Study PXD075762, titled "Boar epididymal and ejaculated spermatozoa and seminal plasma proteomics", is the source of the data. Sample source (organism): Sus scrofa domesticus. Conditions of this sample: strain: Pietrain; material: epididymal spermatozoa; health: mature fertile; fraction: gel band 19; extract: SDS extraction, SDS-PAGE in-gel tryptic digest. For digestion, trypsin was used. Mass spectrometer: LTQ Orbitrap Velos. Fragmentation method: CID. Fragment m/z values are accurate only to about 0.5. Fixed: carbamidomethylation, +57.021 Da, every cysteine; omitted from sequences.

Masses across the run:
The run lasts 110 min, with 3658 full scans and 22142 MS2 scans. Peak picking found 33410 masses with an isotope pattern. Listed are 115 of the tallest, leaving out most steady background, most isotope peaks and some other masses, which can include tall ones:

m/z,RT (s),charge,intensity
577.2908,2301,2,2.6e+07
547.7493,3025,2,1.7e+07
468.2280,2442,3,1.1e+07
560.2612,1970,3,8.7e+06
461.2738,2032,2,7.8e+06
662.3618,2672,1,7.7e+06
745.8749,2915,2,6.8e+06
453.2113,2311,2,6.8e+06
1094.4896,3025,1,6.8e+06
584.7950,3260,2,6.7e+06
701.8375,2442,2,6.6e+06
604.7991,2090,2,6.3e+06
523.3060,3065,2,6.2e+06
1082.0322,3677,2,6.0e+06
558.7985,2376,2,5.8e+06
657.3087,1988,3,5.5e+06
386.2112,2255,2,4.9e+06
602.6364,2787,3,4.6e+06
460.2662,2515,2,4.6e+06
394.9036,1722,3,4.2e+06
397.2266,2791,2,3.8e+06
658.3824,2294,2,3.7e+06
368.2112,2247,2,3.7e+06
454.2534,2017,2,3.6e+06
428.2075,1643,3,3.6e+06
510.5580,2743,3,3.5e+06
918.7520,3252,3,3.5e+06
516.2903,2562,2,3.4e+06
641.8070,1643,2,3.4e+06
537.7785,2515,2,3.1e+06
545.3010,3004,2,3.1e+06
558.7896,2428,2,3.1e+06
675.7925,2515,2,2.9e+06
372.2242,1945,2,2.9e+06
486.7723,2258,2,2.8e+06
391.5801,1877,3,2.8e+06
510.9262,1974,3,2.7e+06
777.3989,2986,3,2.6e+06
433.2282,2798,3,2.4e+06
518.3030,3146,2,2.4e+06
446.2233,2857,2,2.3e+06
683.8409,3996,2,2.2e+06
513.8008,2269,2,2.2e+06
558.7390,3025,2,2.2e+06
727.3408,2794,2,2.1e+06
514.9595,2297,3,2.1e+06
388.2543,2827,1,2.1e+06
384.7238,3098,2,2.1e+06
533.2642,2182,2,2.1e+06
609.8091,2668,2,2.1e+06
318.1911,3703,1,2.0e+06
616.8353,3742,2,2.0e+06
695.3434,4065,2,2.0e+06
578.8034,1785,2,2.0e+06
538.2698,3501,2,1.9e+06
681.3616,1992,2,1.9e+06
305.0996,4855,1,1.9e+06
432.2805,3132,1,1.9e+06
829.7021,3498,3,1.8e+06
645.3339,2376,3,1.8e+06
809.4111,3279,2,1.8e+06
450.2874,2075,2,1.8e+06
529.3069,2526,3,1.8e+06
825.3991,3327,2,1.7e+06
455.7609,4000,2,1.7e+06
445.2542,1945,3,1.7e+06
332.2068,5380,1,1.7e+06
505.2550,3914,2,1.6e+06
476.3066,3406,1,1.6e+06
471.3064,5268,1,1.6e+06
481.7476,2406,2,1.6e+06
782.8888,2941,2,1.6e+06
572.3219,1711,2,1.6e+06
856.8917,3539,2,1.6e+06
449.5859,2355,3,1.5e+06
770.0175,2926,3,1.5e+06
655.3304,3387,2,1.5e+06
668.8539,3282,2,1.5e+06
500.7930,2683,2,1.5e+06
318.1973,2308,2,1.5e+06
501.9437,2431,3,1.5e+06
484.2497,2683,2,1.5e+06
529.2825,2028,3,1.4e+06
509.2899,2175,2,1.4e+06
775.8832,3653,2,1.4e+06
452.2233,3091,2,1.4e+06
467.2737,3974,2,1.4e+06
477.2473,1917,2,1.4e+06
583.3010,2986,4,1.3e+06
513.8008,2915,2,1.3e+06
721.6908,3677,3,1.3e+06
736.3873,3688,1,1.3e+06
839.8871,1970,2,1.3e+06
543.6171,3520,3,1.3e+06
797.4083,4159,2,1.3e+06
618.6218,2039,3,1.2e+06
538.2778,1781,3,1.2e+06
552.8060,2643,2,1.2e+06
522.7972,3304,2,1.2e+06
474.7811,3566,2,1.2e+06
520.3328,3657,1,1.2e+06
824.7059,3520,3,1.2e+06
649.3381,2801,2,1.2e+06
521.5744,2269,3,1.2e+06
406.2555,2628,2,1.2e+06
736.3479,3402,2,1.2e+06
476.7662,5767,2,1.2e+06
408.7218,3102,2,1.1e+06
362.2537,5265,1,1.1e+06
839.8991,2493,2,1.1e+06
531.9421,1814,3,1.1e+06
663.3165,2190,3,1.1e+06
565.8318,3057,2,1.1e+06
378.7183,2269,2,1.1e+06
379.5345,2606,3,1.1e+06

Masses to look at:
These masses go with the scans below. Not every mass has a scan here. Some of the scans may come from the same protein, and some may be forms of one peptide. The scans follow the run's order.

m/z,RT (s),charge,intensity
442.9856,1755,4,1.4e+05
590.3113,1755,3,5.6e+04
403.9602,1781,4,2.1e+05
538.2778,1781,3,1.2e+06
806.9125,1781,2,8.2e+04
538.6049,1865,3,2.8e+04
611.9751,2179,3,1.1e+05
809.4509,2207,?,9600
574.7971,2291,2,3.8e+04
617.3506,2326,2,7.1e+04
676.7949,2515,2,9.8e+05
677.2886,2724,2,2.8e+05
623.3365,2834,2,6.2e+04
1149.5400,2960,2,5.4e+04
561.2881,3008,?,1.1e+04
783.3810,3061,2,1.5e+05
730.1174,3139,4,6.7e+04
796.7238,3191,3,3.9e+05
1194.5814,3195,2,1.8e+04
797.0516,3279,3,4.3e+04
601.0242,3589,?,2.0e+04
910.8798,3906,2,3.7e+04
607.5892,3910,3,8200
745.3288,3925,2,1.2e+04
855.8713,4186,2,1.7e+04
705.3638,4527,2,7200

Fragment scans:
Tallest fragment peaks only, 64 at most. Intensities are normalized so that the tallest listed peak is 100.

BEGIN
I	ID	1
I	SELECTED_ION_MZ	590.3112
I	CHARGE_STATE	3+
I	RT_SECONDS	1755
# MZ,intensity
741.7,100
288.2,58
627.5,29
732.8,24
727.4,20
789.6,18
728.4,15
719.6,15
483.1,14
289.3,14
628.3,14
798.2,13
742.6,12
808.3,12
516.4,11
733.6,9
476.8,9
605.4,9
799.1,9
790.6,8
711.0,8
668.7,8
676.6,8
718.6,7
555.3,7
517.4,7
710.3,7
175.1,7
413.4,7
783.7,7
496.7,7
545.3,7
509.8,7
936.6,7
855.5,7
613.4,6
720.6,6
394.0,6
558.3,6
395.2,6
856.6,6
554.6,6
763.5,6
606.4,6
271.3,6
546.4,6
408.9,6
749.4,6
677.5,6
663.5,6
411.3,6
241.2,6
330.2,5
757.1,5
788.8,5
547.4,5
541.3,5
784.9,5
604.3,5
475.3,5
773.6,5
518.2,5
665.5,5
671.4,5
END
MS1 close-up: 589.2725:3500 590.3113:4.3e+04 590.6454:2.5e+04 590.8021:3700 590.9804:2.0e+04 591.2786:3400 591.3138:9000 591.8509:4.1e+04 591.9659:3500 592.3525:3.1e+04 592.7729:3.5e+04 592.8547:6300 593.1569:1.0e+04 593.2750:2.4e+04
Hits:
#1 RTHRGPQFGSEVELR: firm, 99%
Source protein: Angiotensin-converting enzyme (ACE, F1RRW5)
Fragment annotation: 741.7 = b13 2+ | 288.2 = y2 | 627.5 = b11 2+ or y5-H2O | 798.2 = b14 2+ or y14-H2O 2+ | 516.4 = y4 | 936.6 = y8 | 271.3 = y2-NH3

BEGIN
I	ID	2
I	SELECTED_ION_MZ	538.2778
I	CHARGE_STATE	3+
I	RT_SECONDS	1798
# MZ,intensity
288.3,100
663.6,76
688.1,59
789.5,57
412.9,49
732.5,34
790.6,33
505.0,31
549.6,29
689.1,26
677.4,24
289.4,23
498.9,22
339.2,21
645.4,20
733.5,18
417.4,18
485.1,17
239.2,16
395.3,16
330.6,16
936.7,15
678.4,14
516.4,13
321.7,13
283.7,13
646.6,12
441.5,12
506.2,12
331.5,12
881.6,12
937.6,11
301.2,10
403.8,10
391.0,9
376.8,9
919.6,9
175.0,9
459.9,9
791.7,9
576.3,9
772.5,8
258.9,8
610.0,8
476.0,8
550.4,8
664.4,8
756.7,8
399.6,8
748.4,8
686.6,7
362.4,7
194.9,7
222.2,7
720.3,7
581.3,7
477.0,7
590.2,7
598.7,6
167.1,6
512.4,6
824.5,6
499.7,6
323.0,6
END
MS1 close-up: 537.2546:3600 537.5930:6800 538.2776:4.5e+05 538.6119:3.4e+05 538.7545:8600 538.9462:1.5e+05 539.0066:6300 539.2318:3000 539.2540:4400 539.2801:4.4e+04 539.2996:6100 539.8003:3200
Against scan 1, the neutral mass is about 156.10 Da lighter. Shared peaks include that scan's y2, y4 and y8. Shifted by that mass, divided by the ion's charge: that scan's b13 2+ to 663.6 (b12 2+ here).
Hits:
#1 THRGPQFGSEVELR: firm, 99%
Source protein: Angiotensin-converting enzyme (ACE, F1RRW5)
Fragment annotation: 288.3 = y2 | 663.6 = b12 2+ | 688.1 = y12 2+ | 789.5 = y7 | 412.9 = b7 2+ | 732.5 = y6 | 790.6 = y7 13C | 505.0 = y13 3+ | 549.6 = b10 2+ | 677.4 = b6 | 339.2 = b6 2+ | 645.4 = y5 | 733.5 = y6 13C | 417.4 = y3 | 485.1 = b9 2+ | 239.2 = b2 | 395.3 = b3 or y7 2+ | 936.7 = y8 | 678.4 = b6 13C | 516.4 = y4 | 441.5 = b8 2+ | 881.6 = b8 | 937.6 = y8 13C | 403.8 = b7-H2O 2+ | 459.9 = y8-H2O 2+ | 772.5 = y7-NH3 | 258.9 = y4 2+ | 610.0 = y11 2+ | 476.0 = b9-H2O 2+ | 756.7 = y13 2+ | 581.3 = y10 2+ | 598.7 = b11 2+ | 824.5 = b7

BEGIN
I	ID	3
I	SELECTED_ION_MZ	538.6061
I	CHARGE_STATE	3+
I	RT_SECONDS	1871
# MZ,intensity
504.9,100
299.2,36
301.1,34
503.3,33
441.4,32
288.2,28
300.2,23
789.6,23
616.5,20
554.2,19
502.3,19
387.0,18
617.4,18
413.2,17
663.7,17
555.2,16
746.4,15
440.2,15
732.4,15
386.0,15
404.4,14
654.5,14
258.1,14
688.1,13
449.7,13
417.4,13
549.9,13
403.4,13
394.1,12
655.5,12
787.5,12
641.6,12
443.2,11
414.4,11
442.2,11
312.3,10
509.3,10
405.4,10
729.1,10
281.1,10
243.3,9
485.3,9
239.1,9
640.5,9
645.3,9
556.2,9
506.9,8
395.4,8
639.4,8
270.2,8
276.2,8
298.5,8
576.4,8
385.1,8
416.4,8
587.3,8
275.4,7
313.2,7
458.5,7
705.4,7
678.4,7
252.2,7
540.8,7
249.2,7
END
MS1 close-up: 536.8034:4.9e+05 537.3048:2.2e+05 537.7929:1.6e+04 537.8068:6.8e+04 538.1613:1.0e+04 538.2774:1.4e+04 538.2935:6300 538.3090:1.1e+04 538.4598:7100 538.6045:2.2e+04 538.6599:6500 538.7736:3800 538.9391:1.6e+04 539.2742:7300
Compared with scan 2, the neutral mass is about 0.98 Da heavier. Shared peaks include scan 2's b9 2+, b10 2+, y2, y3, y5, y6, y7 and y13 3+.
Hits:
#1 THRGPQ[+0.9840]FGSEVELR: good, 95%
Source protein: Angiotensin-converting enzyme (ACE, F1RRW5)
Fragment annotation: 504.9 = y13 3+ | 441.4 = b8 2+ | 288.2 = y2 | 789.6 = y7 | 413.2 = b7 2+ | 732.4 = y6 | 417.4 = y3 | 549.9 = b10 2+ | 485.3 = b9 2+ | 239.1 = b2 | 645.3 = y5 | 395.4 = y7 2+ or b3 | 275.4 = b5 2+ | 678.4 = b6 | 540.8 = b10-H2O 2+

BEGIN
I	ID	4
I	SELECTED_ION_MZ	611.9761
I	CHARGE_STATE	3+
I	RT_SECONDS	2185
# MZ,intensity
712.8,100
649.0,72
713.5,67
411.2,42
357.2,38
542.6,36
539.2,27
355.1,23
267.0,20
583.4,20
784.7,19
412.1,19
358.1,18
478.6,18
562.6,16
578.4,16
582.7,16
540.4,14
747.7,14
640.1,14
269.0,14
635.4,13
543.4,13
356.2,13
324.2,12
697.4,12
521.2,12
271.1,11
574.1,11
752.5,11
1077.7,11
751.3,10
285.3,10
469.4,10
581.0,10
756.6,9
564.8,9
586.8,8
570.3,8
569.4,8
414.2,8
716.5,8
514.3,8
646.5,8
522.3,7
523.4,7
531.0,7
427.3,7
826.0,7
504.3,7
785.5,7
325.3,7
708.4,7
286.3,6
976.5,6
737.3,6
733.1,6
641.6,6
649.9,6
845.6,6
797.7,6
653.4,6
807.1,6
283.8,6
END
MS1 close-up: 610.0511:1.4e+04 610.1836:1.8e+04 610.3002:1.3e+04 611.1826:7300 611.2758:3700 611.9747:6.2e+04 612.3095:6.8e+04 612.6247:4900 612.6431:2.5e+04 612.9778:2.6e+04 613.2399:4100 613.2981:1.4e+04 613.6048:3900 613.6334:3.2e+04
Hits:
#1 GQPGAKGEPGEIYFDIR: good, 95%
Source protein: Collagen alpha-1(IV) chain isoform 1 preproprotein (A0A480S5B8)
Fragment annotation: 712.8 = y12 2+ | 411.2 = b5 | 357.2 = y5 2+ | 539.2 = b6 | 578.4 = b7-H2O | 521.2 = b6-H2O | 271.1 = y2-NH3 | 716.5 = b14 2+

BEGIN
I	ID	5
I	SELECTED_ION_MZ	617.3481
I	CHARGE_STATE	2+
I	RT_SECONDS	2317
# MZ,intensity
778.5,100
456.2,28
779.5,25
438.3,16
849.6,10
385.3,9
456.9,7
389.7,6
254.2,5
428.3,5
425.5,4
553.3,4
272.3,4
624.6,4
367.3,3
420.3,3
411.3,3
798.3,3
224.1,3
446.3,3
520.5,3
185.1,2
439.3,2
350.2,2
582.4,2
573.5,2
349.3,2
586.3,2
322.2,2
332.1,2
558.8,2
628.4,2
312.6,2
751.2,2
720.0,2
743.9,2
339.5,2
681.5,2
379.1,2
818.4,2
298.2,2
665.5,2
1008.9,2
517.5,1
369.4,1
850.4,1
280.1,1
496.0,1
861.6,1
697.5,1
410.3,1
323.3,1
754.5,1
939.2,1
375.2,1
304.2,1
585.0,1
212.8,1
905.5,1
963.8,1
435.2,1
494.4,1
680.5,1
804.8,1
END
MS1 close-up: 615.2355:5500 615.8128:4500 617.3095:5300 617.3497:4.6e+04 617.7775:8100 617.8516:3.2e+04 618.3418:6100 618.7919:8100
Hits:
#1 SPSLAPGPAAPIR: firm, 99%
Source protein: Spermatogenesis-associated protein 4 (SPATA4, A0A4X1VYX9)
Fragment annotation: 778.5 = y8 | 456.2 = b5 or y4 | 779.5 = y8 13C | 438.3 = b5-H2O or y4-H2O | 849.6 = y9 or b10 | 385.3 = b4 or y3 | 389.7 = y8 2+ | 254.2 = b3-H2O | 428.3 = a5 | 425.5 = y9 2+ | 553.3 = b6 | 272.3 = b3 | 624.6 = y6 | 185.1 = b2 | 582.4 = a7

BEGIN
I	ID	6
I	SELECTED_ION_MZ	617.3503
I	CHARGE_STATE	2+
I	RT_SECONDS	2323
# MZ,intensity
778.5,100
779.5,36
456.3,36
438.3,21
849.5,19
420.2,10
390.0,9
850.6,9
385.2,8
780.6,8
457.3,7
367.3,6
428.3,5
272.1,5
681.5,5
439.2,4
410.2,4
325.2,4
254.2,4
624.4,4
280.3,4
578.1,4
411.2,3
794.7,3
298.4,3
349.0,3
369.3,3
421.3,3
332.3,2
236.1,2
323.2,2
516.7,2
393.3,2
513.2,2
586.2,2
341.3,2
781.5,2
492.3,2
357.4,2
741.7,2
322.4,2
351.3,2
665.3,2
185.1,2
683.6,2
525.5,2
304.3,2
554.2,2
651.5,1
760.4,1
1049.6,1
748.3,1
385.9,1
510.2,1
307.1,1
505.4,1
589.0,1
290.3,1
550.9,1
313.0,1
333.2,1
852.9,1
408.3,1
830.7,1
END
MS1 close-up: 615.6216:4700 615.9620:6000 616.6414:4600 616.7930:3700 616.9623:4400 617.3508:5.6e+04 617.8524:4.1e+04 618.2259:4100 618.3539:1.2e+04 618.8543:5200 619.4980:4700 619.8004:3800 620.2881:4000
The same precursor as scan 5 and at about the same time. Recurring here: that scan's b3, y6, y8 and y8 2+.
Hits:
#1 SPSLAPGPAAPIR: firm, 99%
Source protein: Spermatogenesis-associated protein 4 (SPATA4, A0A4X1VYX9)
Fragment annotation: 778.5 = y8 | 779.5 = y8 13C | 456.3 = b5 or y4 | 438.3 = b5-H2O | 849.5 = y9 | 390.0 = y8 2+ | 850.6 = y9 13C | 385.2 = b4 or y3 | 428.3 = a5 | 272.1 = b3 | 681.5 = y7 | 439.2 = b5-H2O 13C | 254.2 = b3-H2O | 624.4 = y6

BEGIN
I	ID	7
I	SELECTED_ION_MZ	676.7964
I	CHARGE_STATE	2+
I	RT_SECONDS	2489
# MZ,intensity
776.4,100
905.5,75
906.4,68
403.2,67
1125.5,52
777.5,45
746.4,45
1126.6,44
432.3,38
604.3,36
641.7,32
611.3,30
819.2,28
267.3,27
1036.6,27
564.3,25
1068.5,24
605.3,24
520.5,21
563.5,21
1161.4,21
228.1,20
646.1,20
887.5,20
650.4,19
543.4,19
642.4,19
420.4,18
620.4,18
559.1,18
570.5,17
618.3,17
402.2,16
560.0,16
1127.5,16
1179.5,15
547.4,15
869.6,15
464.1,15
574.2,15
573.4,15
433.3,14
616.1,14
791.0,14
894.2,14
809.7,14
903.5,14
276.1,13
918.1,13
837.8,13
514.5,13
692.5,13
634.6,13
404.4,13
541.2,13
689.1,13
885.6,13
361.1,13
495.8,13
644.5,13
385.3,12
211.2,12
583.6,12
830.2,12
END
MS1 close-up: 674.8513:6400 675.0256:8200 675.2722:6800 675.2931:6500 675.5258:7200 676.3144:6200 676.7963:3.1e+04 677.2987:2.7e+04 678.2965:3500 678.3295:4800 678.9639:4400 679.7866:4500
Hits:
#1 LNGYEDGGDAWR: firm, 99%
Source protein: Angiotensin-converting enzyme (ACE, F1RRW5)
Fragment annotation: 776.4 = y7 | 905.5 = y8 | 1125.5 = y10 | 777.5 = y7 13C | 1126.6 = y10 13C | 432.3 = y3 | 604.3 = y5 | 1068.5 = y9 | 563.5 = y10 2+ | 228.1 = b2 | 620.4 = y11 2+ | 547.4 = y4 | 433.3 = y3 13C | 903.5 = b9-H2O | 361.1 = y2 | 211.2 = b2-NH3

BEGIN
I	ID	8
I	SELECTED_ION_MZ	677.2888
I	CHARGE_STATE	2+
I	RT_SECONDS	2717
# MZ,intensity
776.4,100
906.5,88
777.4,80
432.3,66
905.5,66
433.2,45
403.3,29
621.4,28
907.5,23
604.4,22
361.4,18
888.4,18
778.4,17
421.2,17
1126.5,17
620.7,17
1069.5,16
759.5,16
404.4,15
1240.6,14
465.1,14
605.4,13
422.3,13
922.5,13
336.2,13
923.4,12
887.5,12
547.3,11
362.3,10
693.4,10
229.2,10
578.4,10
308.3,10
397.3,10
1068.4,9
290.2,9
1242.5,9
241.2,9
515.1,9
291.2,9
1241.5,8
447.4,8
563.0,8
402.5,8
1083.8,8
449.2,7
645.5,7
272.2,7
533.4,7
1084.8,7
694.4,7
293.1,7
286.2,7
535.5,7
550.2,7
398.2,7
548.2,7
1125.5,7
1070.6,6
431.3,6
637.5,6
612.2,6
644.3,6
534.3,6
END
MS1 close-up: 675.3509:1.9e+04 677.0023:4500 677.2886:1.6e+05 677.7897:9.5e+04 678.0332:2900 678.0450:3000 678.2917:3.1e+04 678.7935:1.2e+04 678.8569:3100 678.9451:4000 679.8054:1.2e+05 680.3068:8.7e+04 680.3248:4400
Relative to scan 7, the neutral mass is about 0.98 Da heavier. The peaks in common include scan 7's y2, y3, y4, y5, y7, y8, y9 and y10.
Hits:
#1 LN[+0.9840]GYEDGGDAWR: firm, 98%
Source protein: Angiotensin-converting enzyme (ACE, F1RRW5)
Fragment annotation: 776.4 = y7 | 432.3 = y3 | 905.5 = y8 | 604.4 = y5 | 361.4 = y2 | 421.2 = a4 | 1240.6 = y11 | 922.5 = b9 | 547.3 = y4 | 693.4 = b6 | 229.2 = b2 | 578.4 = b5 | 1068.4 = y9 | 1241.5 = y11 13C | 449.2 = b4 | 286.2 = b3 | 550.2 = a5 | 1125.5 = y10 | 431.3 = b4-H2O

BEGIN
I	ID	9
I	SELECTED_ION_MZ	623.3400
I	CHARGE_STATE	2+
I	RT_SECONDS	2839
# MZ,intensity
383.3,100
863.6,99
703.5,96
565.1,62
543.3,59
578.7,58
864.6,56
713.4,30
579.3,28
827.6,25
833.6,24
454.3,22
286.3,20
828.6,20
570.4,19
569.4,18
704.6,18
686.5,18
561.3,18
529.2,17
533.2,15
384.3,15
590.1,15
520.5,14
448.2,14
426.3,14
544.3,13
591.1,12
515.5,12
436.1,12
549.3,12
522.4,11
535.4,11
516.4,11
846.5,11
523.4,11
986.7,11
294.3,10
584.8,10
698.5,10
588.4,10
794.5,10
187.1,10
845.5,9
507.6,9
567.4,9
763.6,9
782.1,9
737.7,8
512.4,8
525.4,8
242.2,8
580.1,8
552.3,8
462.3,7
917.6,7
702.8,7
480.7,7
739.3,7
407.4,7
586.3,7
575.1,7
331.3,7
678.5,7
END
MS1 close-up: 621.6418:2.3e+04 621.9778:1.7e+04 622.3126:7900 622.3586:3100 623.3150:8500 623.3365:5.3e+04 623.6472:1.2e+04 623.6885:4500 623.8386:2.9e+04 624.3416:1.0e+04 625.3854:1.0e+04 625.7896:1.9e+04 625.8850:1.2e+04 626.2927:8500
Hits:
#1 LKYQGLCPPVA: good, 90%
Source protein: Angiotensin-converting enzyme (ACE, F1RRW5)
Fragment annotation: 383.3 = y4 | 863.6 = b7 | 703.5 = b6 | 543.3 = y5 | 864.6 = b7 13C | 713.4 = y7 | 286.3 = y3 | 704.6 = b6 13C | 686.5 = b6-NH3 | 533.2 = b4 | 384.3 = y4 13C | 544.3 = y5 13C | 846.5 = b7-NH3 | 845.5 = b7-H2O | 242.2 = b2 | 480.7 = b8 2+

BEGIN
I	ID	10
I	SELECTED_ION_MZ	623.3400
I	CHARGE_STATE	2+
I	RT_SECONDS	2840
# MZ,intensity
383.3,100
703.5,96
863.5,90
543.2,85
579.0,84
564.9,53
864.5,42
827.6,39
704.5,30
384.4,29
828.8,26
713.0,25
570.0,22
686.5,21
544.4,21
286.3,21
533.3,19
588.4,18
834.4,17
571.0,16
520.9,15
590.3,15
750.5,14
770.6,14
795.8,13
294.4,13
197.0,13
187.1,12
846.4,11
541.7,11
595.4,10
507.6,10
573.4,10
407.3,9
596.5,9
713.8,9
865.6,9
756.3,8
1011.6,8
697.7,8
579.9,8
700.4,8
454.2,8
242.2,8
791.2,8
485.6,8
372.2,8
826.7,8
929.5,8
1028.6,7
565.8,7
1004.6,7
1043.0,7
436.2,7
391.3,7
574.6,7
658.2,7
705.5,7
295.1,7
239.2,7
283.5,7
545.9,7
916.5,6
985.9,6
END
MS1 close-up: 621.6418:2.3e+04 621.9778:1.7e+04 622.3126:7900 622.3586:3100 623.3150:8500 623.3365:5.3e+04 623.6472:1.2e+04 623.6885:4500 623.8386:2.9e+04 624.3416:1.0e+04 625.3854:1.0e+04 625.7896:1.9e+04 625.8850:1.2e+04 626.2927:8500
The same precursor as scan 9 and at about the same time. The peaks in common include that scan's b2, b4, b6, b7, y3, y4 and y5.
Hits:
#1 LKYQGLCPPVA: good, 90%
Source protein: Angiotensin-converting enzyme (ACE, F1RRW5)
Fragment annotation: 383.3 = y4 | 703.5 = b6 | 863.5 = b7 | 543.2 = y5 | 579.0 = b10 2+ | 864.5 = b7 13C | 704.5 = b6 13C | 384.4 = y4 13C | 544.4 = y5 13C | 286.3 = y3 | 533.3 = b4 | 590.3 = b5 | 846.4 = b7-NH3 | 573.4 = b5-NH3 | 242.2 = b2 | 1004.6 = y9

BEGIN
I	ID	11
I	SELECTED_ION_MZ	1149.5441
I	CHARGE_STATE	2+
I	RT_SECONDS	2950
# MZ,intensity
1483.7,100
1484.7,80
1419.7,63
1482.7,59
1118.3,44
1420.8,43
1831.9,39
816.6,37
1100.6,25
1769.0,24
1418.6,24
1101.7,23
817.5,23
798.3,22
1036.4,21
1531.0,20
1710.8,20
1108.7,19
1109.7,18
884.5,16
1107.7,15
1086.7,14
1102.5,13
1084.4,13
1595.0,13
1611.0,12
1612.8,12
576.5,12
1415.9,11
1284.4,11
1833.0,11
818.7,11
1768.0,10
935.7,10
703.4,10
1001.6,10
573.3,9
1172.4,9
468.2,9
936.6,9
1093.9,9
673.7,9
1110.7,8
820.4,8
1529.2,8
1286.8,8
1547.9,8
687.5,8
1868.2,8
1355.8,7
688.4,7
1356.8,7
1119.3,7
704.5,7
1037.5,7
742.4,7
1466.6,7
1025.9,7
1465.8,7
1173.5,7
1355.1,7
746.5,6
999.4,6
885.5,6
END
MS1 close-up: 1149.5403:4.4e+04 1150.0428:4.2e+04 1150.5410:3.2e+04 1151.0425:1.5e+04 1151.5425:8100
Hits:
#1 IPSAVGYQPTLATDM[+31.9898]GTMQER: speculative, 30%
#2 IPSAVGYQPTLATDMGTM[+31.9898]QER: speculative, 10%
Source protein: ATP synthase subunit beta (ATP5F1B, K7GLT8), if the peptide is right
Fragment annotation, assuming the first: 1482.7 = y13 | 816.6 = b8 | 1100.6 = y9 | 817.5 = b8 13C | 884.5 = y7 | 1611.0 = y14 | 1284.4 = y11 | 703.4 = y6-H2O | 468.2 = b5 | 1466.6 = y13-NH3 13C | 1465.8 = y13-NH3 | 999.4 = y8

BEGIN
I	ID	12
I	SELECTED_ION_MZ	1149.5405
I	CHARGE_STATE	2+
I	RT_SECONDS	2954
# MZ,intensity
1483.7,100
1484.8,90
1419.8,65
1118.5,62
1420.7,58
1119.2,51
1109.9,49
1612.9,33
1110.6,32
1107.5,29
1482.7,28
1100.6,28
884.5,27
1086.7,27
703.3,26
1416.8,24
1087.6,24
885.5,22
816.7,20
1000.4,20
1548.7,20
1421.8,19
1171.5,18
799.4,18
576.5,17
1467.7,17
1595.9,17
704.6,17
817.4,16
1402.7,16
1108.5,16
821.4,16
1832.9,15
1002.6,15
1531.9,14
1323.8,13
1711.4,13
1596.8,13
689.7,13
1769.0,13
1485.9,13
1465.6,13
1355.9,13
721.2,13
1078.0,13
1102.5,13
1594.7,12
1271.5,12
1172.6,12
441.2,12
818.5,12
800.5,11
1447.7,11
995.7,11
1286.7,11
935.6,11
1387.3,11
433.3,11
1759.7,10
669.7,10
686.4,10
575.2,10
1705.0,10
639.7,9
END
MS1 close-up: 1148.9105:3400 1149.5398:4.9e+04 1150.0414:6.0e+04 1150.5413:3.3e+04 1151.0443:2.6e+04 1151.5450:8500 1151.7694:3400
Hits:
#1 IPSAVGYQPTLATDM[+31.9898]GTMQER: tentative, 40%
Source protein: ATP synthase subunit beta (ATP5F1B, K7GLT8), if the peptide is right
Fragment annotation: 1482.7 = y13 | 1100.6 = y9 | 884.5 = y7 | 816.7 = b8 | 1171.5 = y10 | 799.4 = b8-NH3 | 1172.6 = y10 13C | 800.5 = b8-NH3 13C

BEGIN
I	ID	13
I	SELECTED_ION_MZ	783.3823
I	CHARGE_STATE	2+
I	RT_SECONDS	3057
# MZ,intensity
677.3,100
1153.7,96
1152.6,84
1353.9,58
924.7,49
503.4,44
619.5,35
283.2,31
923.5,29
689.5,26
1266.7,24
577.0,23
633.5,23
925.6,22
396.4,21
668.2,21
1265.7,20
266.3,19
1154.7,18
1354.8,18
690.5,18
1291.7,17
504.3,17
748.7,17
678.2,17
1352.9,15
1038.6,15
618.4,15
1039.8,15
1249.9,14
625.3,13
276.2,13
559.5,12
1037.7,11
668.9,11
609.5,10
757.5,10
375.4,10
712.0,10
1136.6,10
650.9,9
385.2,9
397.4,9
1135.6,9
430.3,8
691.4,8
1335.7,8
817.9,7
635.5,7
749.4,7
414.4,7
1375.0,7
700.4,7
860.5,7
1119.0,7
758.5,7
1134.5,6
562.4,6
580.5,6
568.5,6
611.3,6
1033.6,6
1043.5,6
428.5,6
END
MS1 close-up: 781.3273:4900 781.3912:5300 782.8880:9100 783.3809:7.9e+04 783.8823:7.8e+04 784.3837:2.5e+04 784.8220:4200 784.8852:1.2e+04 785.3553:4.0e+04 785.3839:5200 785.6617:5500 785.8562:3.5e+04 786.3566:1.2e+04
Hits:
#1 NVSLNN[+0.9840]FSADQVTR: fair, 75%
#2 NVSLN[+0.9840]NFSADQVTR: speculative, 20%
Source protein: NADH dehydrogenase [ubiquinone] 1 alpha subcomplex subunit 2 (A0A4X1SGR8)
Fragment annotation, assuming the first: 677.3 = y12 2+ | 1152.6 = y10 | 503.4 = y4 | 283.2 = b3-H2O | 923.5 = y8 | 689.5 = y6 | 577.0 = y10 2+ | 633.5 = y11 2+ | 396.4 = b4-H2O | 1265.7 = y11 | 504.3 = y4 13C | 1038.6 = y9 | 618.4 = y5 | 625.3 = b6-H2O | 276.2 = y2 | 375.4 = y3 | 1135.6 = y10-NH3 | 1335.7 = y12-NH3 | 414.4 = b4 | 860.5 = b8-NH3 | 1134.5 = y10-H2O

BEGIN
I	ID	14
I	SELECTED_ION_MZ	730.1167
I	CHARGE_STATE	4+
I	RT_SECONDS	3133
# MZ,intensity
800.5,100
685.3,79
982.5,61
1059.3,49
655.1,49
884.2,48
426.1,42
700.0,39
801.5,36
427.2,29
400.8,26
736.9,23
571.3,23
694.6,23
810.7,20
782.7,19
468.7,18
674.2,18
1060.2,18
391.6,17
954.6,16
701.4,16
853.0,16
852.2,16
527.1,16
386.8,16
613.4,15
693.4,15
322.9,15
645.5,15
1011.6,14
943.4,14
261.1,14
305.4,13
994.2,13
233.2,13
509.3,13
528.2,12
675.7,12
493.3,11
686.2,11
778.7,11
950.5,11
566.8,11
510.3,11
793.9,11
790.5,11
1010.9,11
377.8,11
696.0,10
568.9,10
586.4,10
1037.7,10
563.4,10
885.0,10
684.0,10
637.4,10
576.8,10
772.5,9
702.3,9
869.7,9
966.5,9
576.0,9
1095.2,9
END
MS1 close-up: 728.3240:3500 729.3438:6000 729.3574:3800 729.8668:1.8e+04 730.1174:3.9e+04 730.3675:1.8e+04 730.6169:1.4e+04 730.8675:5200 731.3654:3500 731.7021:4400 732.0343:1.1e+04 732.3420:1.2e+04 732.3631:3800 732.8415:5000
Hits: unidentified

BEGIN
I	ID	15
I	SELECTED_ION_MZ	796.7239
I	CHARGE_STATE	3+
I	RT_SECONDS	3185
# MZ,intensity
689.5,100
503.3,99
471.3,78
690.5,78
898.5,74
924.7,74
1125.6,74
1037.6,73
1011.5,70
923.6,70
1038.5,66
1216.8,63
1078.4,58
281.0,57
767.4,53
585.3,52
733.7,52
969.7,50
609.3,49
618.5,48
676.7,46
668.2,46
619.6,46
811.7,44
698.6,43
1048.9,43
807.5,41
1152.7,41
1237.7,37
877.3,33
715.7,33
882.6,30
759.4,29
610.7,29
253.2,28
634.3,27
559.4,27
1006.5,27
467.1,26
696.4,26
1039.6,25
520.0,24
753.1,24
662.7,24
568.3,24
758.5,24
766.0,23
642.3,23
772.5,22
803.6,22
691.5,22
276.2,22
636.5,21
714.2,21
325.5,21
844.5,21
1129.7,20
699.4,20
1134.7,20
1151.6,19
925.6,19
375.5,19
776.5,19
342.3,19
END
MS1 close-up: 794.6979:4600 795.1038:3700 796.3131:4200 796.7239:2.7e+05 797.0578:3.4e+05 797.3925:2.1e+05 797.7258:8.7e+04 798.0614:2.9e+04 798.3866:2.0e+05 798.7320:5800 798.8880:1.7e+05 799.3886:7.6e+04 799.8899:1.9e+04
Hits:
#1 YAFGQEKNVSLNNFSADQVTR: firm, 99%
Source protein: NADH dehydrogenase [ubiquinone] 1 alpha subcomplex subunit 2 (A0A4X1SGR8)
Fragment annotation: 689.5 = y6 | 503.3 = y4 | 1037.6 = y9 or b9 | 923.6 = y8 | 733.7 = b13 2+ | 618.5 = y5 | 676.7 = y12 2+ or b12 2+ | 1237.7 = b11 | 759.4 = y7-NH3 | 696.4 = b6 | 758.5 = y7-H2O | 276.2 = y2 | 1151.6 = y10 | 776.5 = y7

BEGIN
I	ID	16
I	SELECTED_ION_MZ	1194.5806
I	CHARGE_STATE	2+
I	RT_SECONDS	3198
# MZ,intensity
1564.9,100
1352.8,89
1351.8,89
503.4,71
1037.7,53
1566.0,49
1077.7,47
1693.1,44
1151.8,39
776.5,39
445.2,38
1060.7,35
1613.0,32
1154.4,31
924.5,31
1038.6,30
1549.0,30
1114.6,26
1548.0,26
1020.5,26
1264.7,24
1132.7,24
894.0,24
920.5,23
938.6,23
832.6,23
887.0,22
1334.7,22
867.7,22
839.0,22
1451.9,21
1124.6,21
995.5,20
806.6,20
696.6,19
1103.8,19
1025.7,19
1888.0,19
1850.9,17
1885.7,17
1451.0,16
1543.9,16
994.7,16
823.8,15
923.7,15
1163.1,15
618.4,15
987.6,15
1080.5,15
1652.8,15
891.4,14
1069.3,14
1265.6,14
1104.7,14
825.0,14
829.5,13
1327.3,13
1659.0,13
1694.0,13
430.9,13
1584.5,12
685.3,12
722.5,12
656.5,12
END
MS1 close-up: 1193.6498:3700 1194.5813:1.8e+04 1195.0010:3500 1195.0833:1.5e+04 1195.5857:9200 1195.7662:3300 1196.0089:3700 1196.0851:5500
The same neutral mass as scan 15, in a different charge state and at about the same time. Recurring here: that scan's y4, y5, y7, y8 and y10.
Hits:
#1 YAFGQEKNVSLNNFSADQVTR: firm, 99%
Source protein: NADH dehydrogenase [ubiquinone] 1 alpha subcomplex subunit 2 (A0A4X1SGR8)
Fragment annotation: 1564.9 = y14 | 1352.8 = y12 13C | 1351.8 = y12 | 503.4 = y4 | 1037.7 = y9 or b9 | 1566.0 = y14 13C | 1077.7 = y19 2+ | 1693.1 = y15 | 1151.8 = y10 | 776.5 = y7 | 1613.0 = b14 | 1020.5 = b9-NH3 or y9-NH3 | 1264.7 = y11 | 920.5 = b8-H2O | 938.6 = b8 | 1334.7 = b12-NH3 or y12-NH3 | 1124.6 = b10 | 806.6 = b7-H2O | 1451.0 = y13 | 923.7 = y8 | 618.4 = y5 | 1265.6 = y11 13C | 1694.0 = y15 13C

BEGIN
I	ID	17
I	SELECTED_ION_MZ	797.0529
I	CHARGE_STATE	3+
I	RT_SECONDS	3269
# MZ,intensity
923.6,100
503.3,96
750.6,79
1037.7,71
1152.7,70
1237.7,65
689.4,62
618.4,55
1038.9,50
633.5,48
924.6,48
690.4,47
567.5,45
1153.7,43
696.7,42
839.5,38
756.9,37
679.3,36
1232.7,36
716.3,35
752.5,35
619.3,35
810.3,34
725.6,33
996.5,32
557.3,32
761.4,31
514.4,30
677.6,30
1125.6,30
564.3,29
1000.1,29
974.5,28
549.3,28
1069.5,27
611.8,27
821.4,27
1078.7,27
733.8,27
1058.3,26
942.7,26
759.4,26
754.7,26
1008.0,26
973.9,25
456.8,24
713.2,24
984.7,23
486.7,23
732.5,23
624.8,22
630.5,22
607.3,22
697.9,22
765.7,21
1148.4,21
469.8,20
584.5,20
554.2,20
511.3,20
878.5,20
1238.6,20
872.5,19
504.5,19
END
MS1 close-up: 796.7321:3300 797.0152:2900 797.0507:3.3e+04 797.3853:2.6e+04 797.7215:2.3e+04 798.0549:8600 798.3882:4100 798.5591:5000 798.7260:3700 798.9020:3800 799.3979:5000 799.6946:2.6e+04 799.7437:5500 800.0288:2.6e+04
Relative to scan 15, the neutral mass is about 0.99 Da heavier. Shared peaks include that scan's b11, y4, y5, y6 and y8.
Hits:
#1 YAFGQEKNVSLNN[+0.9840]FSADQVTR: tentative, 60%
#2 YAFGQEKNVSLN[+0.9840]NFSADQVTR: speculative, 30%
#3 YAFGQEKN[+0.9840]VSLNNFSADQVTR: speculative, 5%
Source protein: NADH dehydrogenase [ubiquinone] 1 alpha subcomplex subunit 2 (A0A4X1SGR8)
Fragment annotation, assuming the first: 923.6 = y8 | 503.3 = y4 | 1037.7 = b9 | 1152.7 = y10 | 1237.7 = b11 | 689.4 = y6 | 618.4 = y5 | 633.5 = y11 2+ | 924.6 = y8 13C | 567.5 = b5 | 1153.7 = y10 13C | 549.3 = b5-H2O | 1008.0 = b18 2+ | 469.8 = b8 2+ | 1238.6 = b11 13C | 504.5 = y4 13C

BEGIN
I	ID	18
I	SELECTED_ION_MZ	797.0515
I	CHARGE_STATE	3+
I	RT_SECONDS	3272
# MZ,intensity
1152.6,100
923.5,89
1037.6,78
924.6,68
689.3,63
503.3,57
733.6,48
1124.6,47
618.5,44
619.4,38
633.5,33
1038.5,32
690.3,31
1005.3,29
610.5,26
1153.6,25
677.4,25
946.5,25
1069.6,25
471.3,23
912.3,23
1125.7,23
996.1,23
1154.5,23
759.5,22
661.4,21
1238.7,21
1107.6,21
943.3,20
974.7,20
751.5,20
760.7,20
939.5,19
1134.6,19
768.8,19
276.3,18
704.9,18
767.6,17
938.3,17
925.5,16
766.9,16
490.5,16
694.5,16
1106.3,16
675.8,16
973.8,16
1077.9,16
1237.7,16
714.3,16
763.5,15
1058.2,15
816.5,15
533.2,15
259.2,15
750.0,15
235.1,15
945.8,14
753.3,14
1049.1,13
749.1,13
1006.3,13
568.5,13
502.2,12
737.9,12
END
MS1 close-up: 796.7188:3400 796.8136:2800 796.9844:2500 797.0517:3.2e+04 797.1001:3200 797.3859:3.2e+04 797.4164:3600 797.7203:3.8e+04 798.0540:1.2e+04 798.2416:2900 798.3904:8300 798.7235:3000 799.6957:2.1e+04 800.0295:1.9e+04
Relative to scan 15, the neutral mass is about 0.98 Da heavier. Recurring here: scan 15's b11, b13 2+, y2, y4, y5, y6 and y8.
Hits:
#1 YAFGQEKNVSLNN[+0.9840]FSADQVTR: good, 85%
#2 YAFGQEKNVSLN[+0.9840]NFSADQVTR: speculative, 5%
Source protein: NADH dehydrogenase [ubiquinone] 1 alpha subcomplex subunit 2 (A0A4X1SGR8)
Fragment annotation, assuming the first: 1152.6 = y10 | 923.5 = y8 | 1037.6 = b9 | 689.3 = y6 | 503.3 = y4 | 733.6 = b13 2+ | 1124.6 = b10 | 618.5 = y5 | 633.5 = y11 2+ | 1038.5 = y9 | 690.3 = y6 13C | 610.5 = b11-H2O 2+ | 1153.6 = y10 13C | 912.3 = y16 2+ | 1125.7 = b10 13C | 276.3 = y2 | 938.3 = b8 | 1237.7 = b11 | 235.1 = b2

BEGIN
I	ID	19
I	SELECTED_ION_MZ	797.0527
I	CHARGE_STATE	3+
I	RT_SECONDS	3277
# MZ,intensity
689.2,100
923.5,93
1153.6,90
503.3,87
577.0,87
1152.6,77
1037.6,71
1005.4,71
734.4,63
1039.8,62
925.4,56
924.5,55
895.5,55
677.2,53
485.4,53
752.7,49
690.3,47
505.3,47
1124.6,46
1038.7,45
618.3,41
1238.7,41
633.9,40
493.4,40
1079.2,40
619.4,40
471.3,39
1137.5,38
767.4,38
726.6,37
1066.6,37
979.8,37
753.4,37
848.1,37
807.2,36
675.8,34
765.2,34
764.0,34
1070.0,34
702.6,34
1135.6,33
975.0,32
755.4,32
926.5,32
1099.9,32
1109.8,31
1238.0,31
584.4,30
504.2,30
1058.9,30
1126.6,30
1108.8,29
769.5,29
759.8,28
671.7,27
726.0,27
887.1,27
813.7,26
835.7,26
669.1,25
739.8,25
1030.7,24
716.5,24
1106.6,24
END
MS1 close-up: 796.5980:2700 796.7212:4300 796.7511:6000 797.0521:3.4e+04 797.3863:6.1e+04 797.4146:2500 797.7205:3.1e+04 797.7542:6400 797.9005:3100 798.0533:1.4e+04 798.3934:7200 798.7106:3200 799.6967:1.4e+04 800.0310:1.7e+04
Same precursor as scan 18 and at about the same time. Shared peaks include that scan's b9, b10, y4, y5, y8 and y10.
Hits:
#1 YAFGQEKNVSLNN[+0.9840]FSADQVTR: fair, 70%
#2 YAFGQEKNVSLN[+0.9840]NFSADQVTR: speculative, 15%
#3 YAFGQEKNVSLNNFSADQ[+0.9840]VTR: speculative, 5%
Source protein: NADH dehydrogenase [ubiquinone] 1 alpha subcomplex subunit 2 (A0A4X1SGR8)
Fragment annotation, assuming the first: 923.5 = y8 | 503.3 = y4 | 577.0 = y10 2+ | 1152.6 = y10 | 1037.6 = b9 | 924.5 = y8 13C | 677.2 = y12 2+ | 1124.6 = b10 | 1038.7 = b9 13C | 618.3 = y5 | 726.6 = y13 2+ | 504.2 = y4 13C | 1106.6 = b10-H2O

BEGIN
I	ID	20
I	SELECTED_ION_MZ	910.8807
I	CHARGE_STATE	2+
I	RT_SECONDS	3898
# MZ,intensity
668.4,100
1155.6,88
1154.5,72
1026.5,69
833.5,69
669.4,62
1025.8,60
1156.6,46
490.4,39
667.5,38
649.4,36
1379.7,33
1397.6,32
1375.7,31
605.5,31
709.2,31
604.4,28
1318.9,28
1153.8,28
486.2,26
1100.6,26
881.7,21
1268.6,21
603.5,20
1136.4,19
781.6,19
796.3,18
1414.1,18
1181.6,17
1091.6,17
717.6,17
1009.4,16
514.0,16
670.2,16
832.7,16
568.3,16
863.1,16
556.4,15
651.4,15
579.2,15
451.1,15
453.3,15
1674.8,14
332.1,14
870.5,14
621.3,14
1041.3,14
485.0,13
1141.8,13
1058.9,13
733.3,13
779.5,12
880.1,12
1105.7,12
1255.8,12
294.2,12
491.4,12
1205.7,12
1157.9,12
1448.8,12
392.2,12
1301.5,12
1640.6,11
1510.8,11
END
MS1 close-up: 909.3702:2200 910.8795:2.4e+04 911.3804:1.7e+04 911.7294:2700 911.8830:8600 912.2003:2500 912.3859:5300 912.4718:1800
Hits:
#1 SEDDGYEEDINFLM[+15.9949]K: firm, 99%
Source protein: Angiotensin-converting enzyme (ACE, F1RRW5)
Fragment annotation: 668.4 = y5 | 1154.5 = y9 | 1025.8 = y8 | 667.5 = b6 | 649.4 = b6-H2O | 1153.8 = b10 | 486.2 = b5-H2O | 781.6 = y6 | 796.3 = b7 | 1674.8 = b14 | 332.1 = b3 | 294.2 = y2 | 1510.8 = b13-NH3

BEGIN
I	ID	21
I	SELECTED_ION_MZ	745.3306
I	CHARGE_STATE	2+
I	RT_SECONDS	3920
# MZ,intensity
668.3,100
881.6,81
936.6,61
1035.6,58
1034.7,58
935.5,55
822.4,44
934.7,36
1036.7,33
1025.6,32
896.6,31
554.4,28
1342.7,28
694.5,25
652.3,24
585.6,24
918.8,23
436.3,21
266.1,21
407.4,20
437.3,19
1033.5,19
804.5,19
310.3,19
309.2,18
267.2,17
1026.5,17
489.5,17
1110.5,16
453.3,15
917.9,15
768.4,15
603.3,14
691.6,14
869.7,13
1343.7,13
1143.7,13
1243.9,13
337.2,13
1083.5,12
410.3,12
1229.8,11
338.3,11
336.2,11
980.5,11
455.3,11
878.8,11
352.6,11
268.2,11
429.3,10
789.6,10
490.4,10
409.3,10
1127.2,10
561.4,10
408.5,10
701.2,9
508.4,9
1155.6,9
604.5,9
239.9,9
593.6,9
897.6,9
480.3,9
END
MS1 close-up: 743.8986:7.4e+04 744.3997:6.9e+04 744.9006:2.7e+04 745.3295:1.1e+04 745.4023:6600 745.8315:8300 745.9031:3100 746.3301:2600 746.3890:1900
Relative to scan 20, the neutral mass is about 331.10 Da lighter. Recurring here: scan 20's y5 and y8. Moved by the same mass: scan 20's b6 to 336.2 (b3 here), b10 to 822.4 (b7 here).
Hits:
#1 DGYEEDINFLM[+15.9949]K: firm, 99%
Source protein: Angiotensin-converting enzyme (ACE, F1RRW5)
Fragment annotation: 668.3 = y5 | 936.6 = b8 | 822.4 = b7 | 1025.6 = y8 | 896.6 = y7 | 554.4 = y4 | 407.4 = y3 | 1026.5 = y8 13C | 1083.5 = b9 | 336.2 = b3 | 897.6 = y7 13C

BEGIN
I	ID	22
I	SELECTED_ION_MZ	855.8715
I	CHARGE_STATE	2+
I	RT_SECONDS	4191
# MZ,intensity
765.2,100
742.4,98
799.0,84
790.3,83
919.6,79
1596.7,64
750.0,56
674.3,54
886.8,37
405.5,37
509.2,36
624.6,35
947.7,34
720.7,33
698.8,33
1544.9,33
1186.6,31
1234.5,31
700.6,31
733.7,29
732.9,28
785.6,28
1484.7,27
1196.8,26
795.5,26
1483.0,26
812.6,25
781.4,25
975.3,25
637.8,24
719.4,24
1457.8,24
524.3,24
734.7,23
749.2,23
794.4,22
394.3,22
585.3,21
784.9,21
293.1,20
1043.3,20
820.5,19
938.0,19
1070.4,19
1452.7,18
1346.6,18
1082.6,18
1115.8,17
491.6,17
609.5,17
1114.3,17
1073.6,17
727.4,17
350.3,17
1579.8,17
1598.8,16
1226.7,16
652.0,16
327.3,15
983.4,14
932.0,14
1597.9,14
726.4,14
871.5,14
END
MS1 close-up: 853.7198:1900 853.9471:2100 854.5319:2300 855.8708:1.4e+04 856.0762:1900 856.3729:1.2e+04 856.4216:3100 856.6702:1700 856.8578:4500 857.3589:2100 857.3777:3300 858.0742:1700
Hits: not identified

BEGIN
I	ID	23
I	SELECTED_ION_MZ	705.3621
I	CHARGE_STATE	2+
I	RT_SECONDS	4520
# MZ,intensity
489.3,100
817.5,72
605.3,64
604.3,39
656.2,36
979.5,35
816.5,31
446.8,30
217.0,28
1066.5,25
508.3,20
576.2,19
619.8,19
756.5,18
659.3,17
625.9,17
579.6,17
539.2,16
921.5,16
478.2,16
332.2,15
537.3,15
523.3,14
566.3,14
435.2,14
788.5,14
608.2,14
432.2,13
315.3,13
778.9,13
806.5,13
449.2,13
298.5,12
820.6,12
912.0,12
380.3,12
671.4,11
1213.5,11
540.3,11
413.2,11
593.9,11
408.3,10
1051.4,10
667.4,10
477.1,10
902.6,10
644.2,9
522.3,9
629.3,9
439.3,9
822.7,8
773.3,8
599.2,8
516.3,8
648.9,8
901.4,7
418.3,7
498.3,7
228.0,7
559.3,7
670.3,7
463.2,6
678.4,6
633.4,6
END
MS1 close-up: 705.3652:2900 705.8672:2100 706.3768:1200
Hits:
#1 VPFSYLVDQWR: firm, 99%
Source protein: Angiotensin-converting enzyme (ACE, F1RRW5)
Fragment annotation: 489.3 = y3 | 604.3 = y4 | 656.2 = y10 2+ | 979.5 = y7 | 816.5 = y6 | 1066.5 = y8 | 576.2 = b5-H2O | 921.5 = b8 | 788.5 = b7-H2O | 806.5 = b7 | 1213.5 = y9 | 413.2 = b4-H2O

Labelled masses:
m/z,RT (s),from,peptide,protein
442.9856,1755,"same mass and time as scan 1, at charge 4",RTHRGPQFGSEVELR,ACE
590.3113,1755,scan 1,RTHRGPQFGSEVELR,ACE
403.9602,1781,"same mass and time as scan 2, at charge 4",THRGPQFGSEVELR,ACE
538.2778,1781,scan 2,THRGPQFGSEVELR,ACE
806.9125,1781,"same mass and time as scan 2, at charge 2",THRGPQFGSEVELR,ACE
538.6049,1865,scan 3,THRGPQ[+0.9840]FGSEVELR,ACE
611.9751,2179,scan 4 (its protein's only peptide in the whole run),GQPGAKGEPGEIYFDIR,Collagen alpha-1(IV) chain isoform 1 preproprotein (A0A480S5B8) (rests on one peptide)
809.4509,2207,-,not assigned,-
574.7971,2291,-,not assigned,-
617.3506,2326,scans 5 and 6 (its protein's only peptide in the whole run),SPSLAPGPAAPIR,SPATA4 (rests on one peptide)
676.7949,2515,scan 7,LNGYEDGGDAWR,ACE
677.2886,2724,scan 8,LN[+0.9840]GYEDGGDAWR,ACE
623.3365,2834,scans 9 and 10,LKYQGLCPPVA,ACE
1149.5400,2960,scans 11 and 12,IPSAVGYQPTLATDM[+31.9898]GTMQER (only a guess),"ATP5F1B, if the peptide is right"
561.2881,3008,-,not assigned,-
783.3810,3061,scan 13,NVSLNN[+0.9840]FSADQVTR (site uncertain),NADH dehydrogenase [ubiquinone] 1 alpha subcomplex subunit 2 (A0A4X1SGR8)
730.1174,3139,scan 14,not assigned,-
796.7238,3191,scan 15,YAFGQEKNVSLNNFSADQVTR,NADH dehydrogenase [ubiquinone] 1 alpha subcomplex subunit 2 (A0A4X1SGR8)
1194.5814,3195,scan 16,YAFGQEKNVSLNNFSADQVTR,NADH dehydrogenase [ubiquinone] 1 alpha subcomplex subunit 2 (A0A4X1SGR8)
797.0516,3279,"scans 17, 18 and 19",YAFGQEKNVSLNN[+0.9840]FSADQVTR (site uncertain),NADH dehydrogenase [ubiquinone] 1 alpha subcomplex subunit 2 (A0A4X1SGR8)
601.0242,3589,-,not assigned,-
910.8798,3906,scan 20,SEDDGYEEDINFLM[+15.9949]K,ACE
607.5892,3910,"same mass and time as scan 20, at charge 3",SEDDGYEEDINFLM[+15.9949]K,ACE
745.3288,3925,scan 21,DGYEEDINFLM[+15.9949]K,ACE
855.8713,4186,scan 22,not assigned,-
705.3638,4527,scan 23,VPFSYLVDQWR,ACE

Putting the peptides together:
- Scans 1, 2, 3, 7, 8, 9, 10, 20, 21 and 23: 7 peptides of Angiotensin-converting enzyme (ACE, F1RRW5). These scans cover residues 818-829, 1043-1057, 1066-1076, 1098-1108 and 1293-1307 of its 1309 residues.
- Scans 13, 15, 16, 17, 18 and 19: 2 peptides of NADH dehydrogenase [ubiquinone] 1 alpha subcomplex subunit 2 (A0A4X1SGR8). These scans cover residues 69-89 of its 99 residues.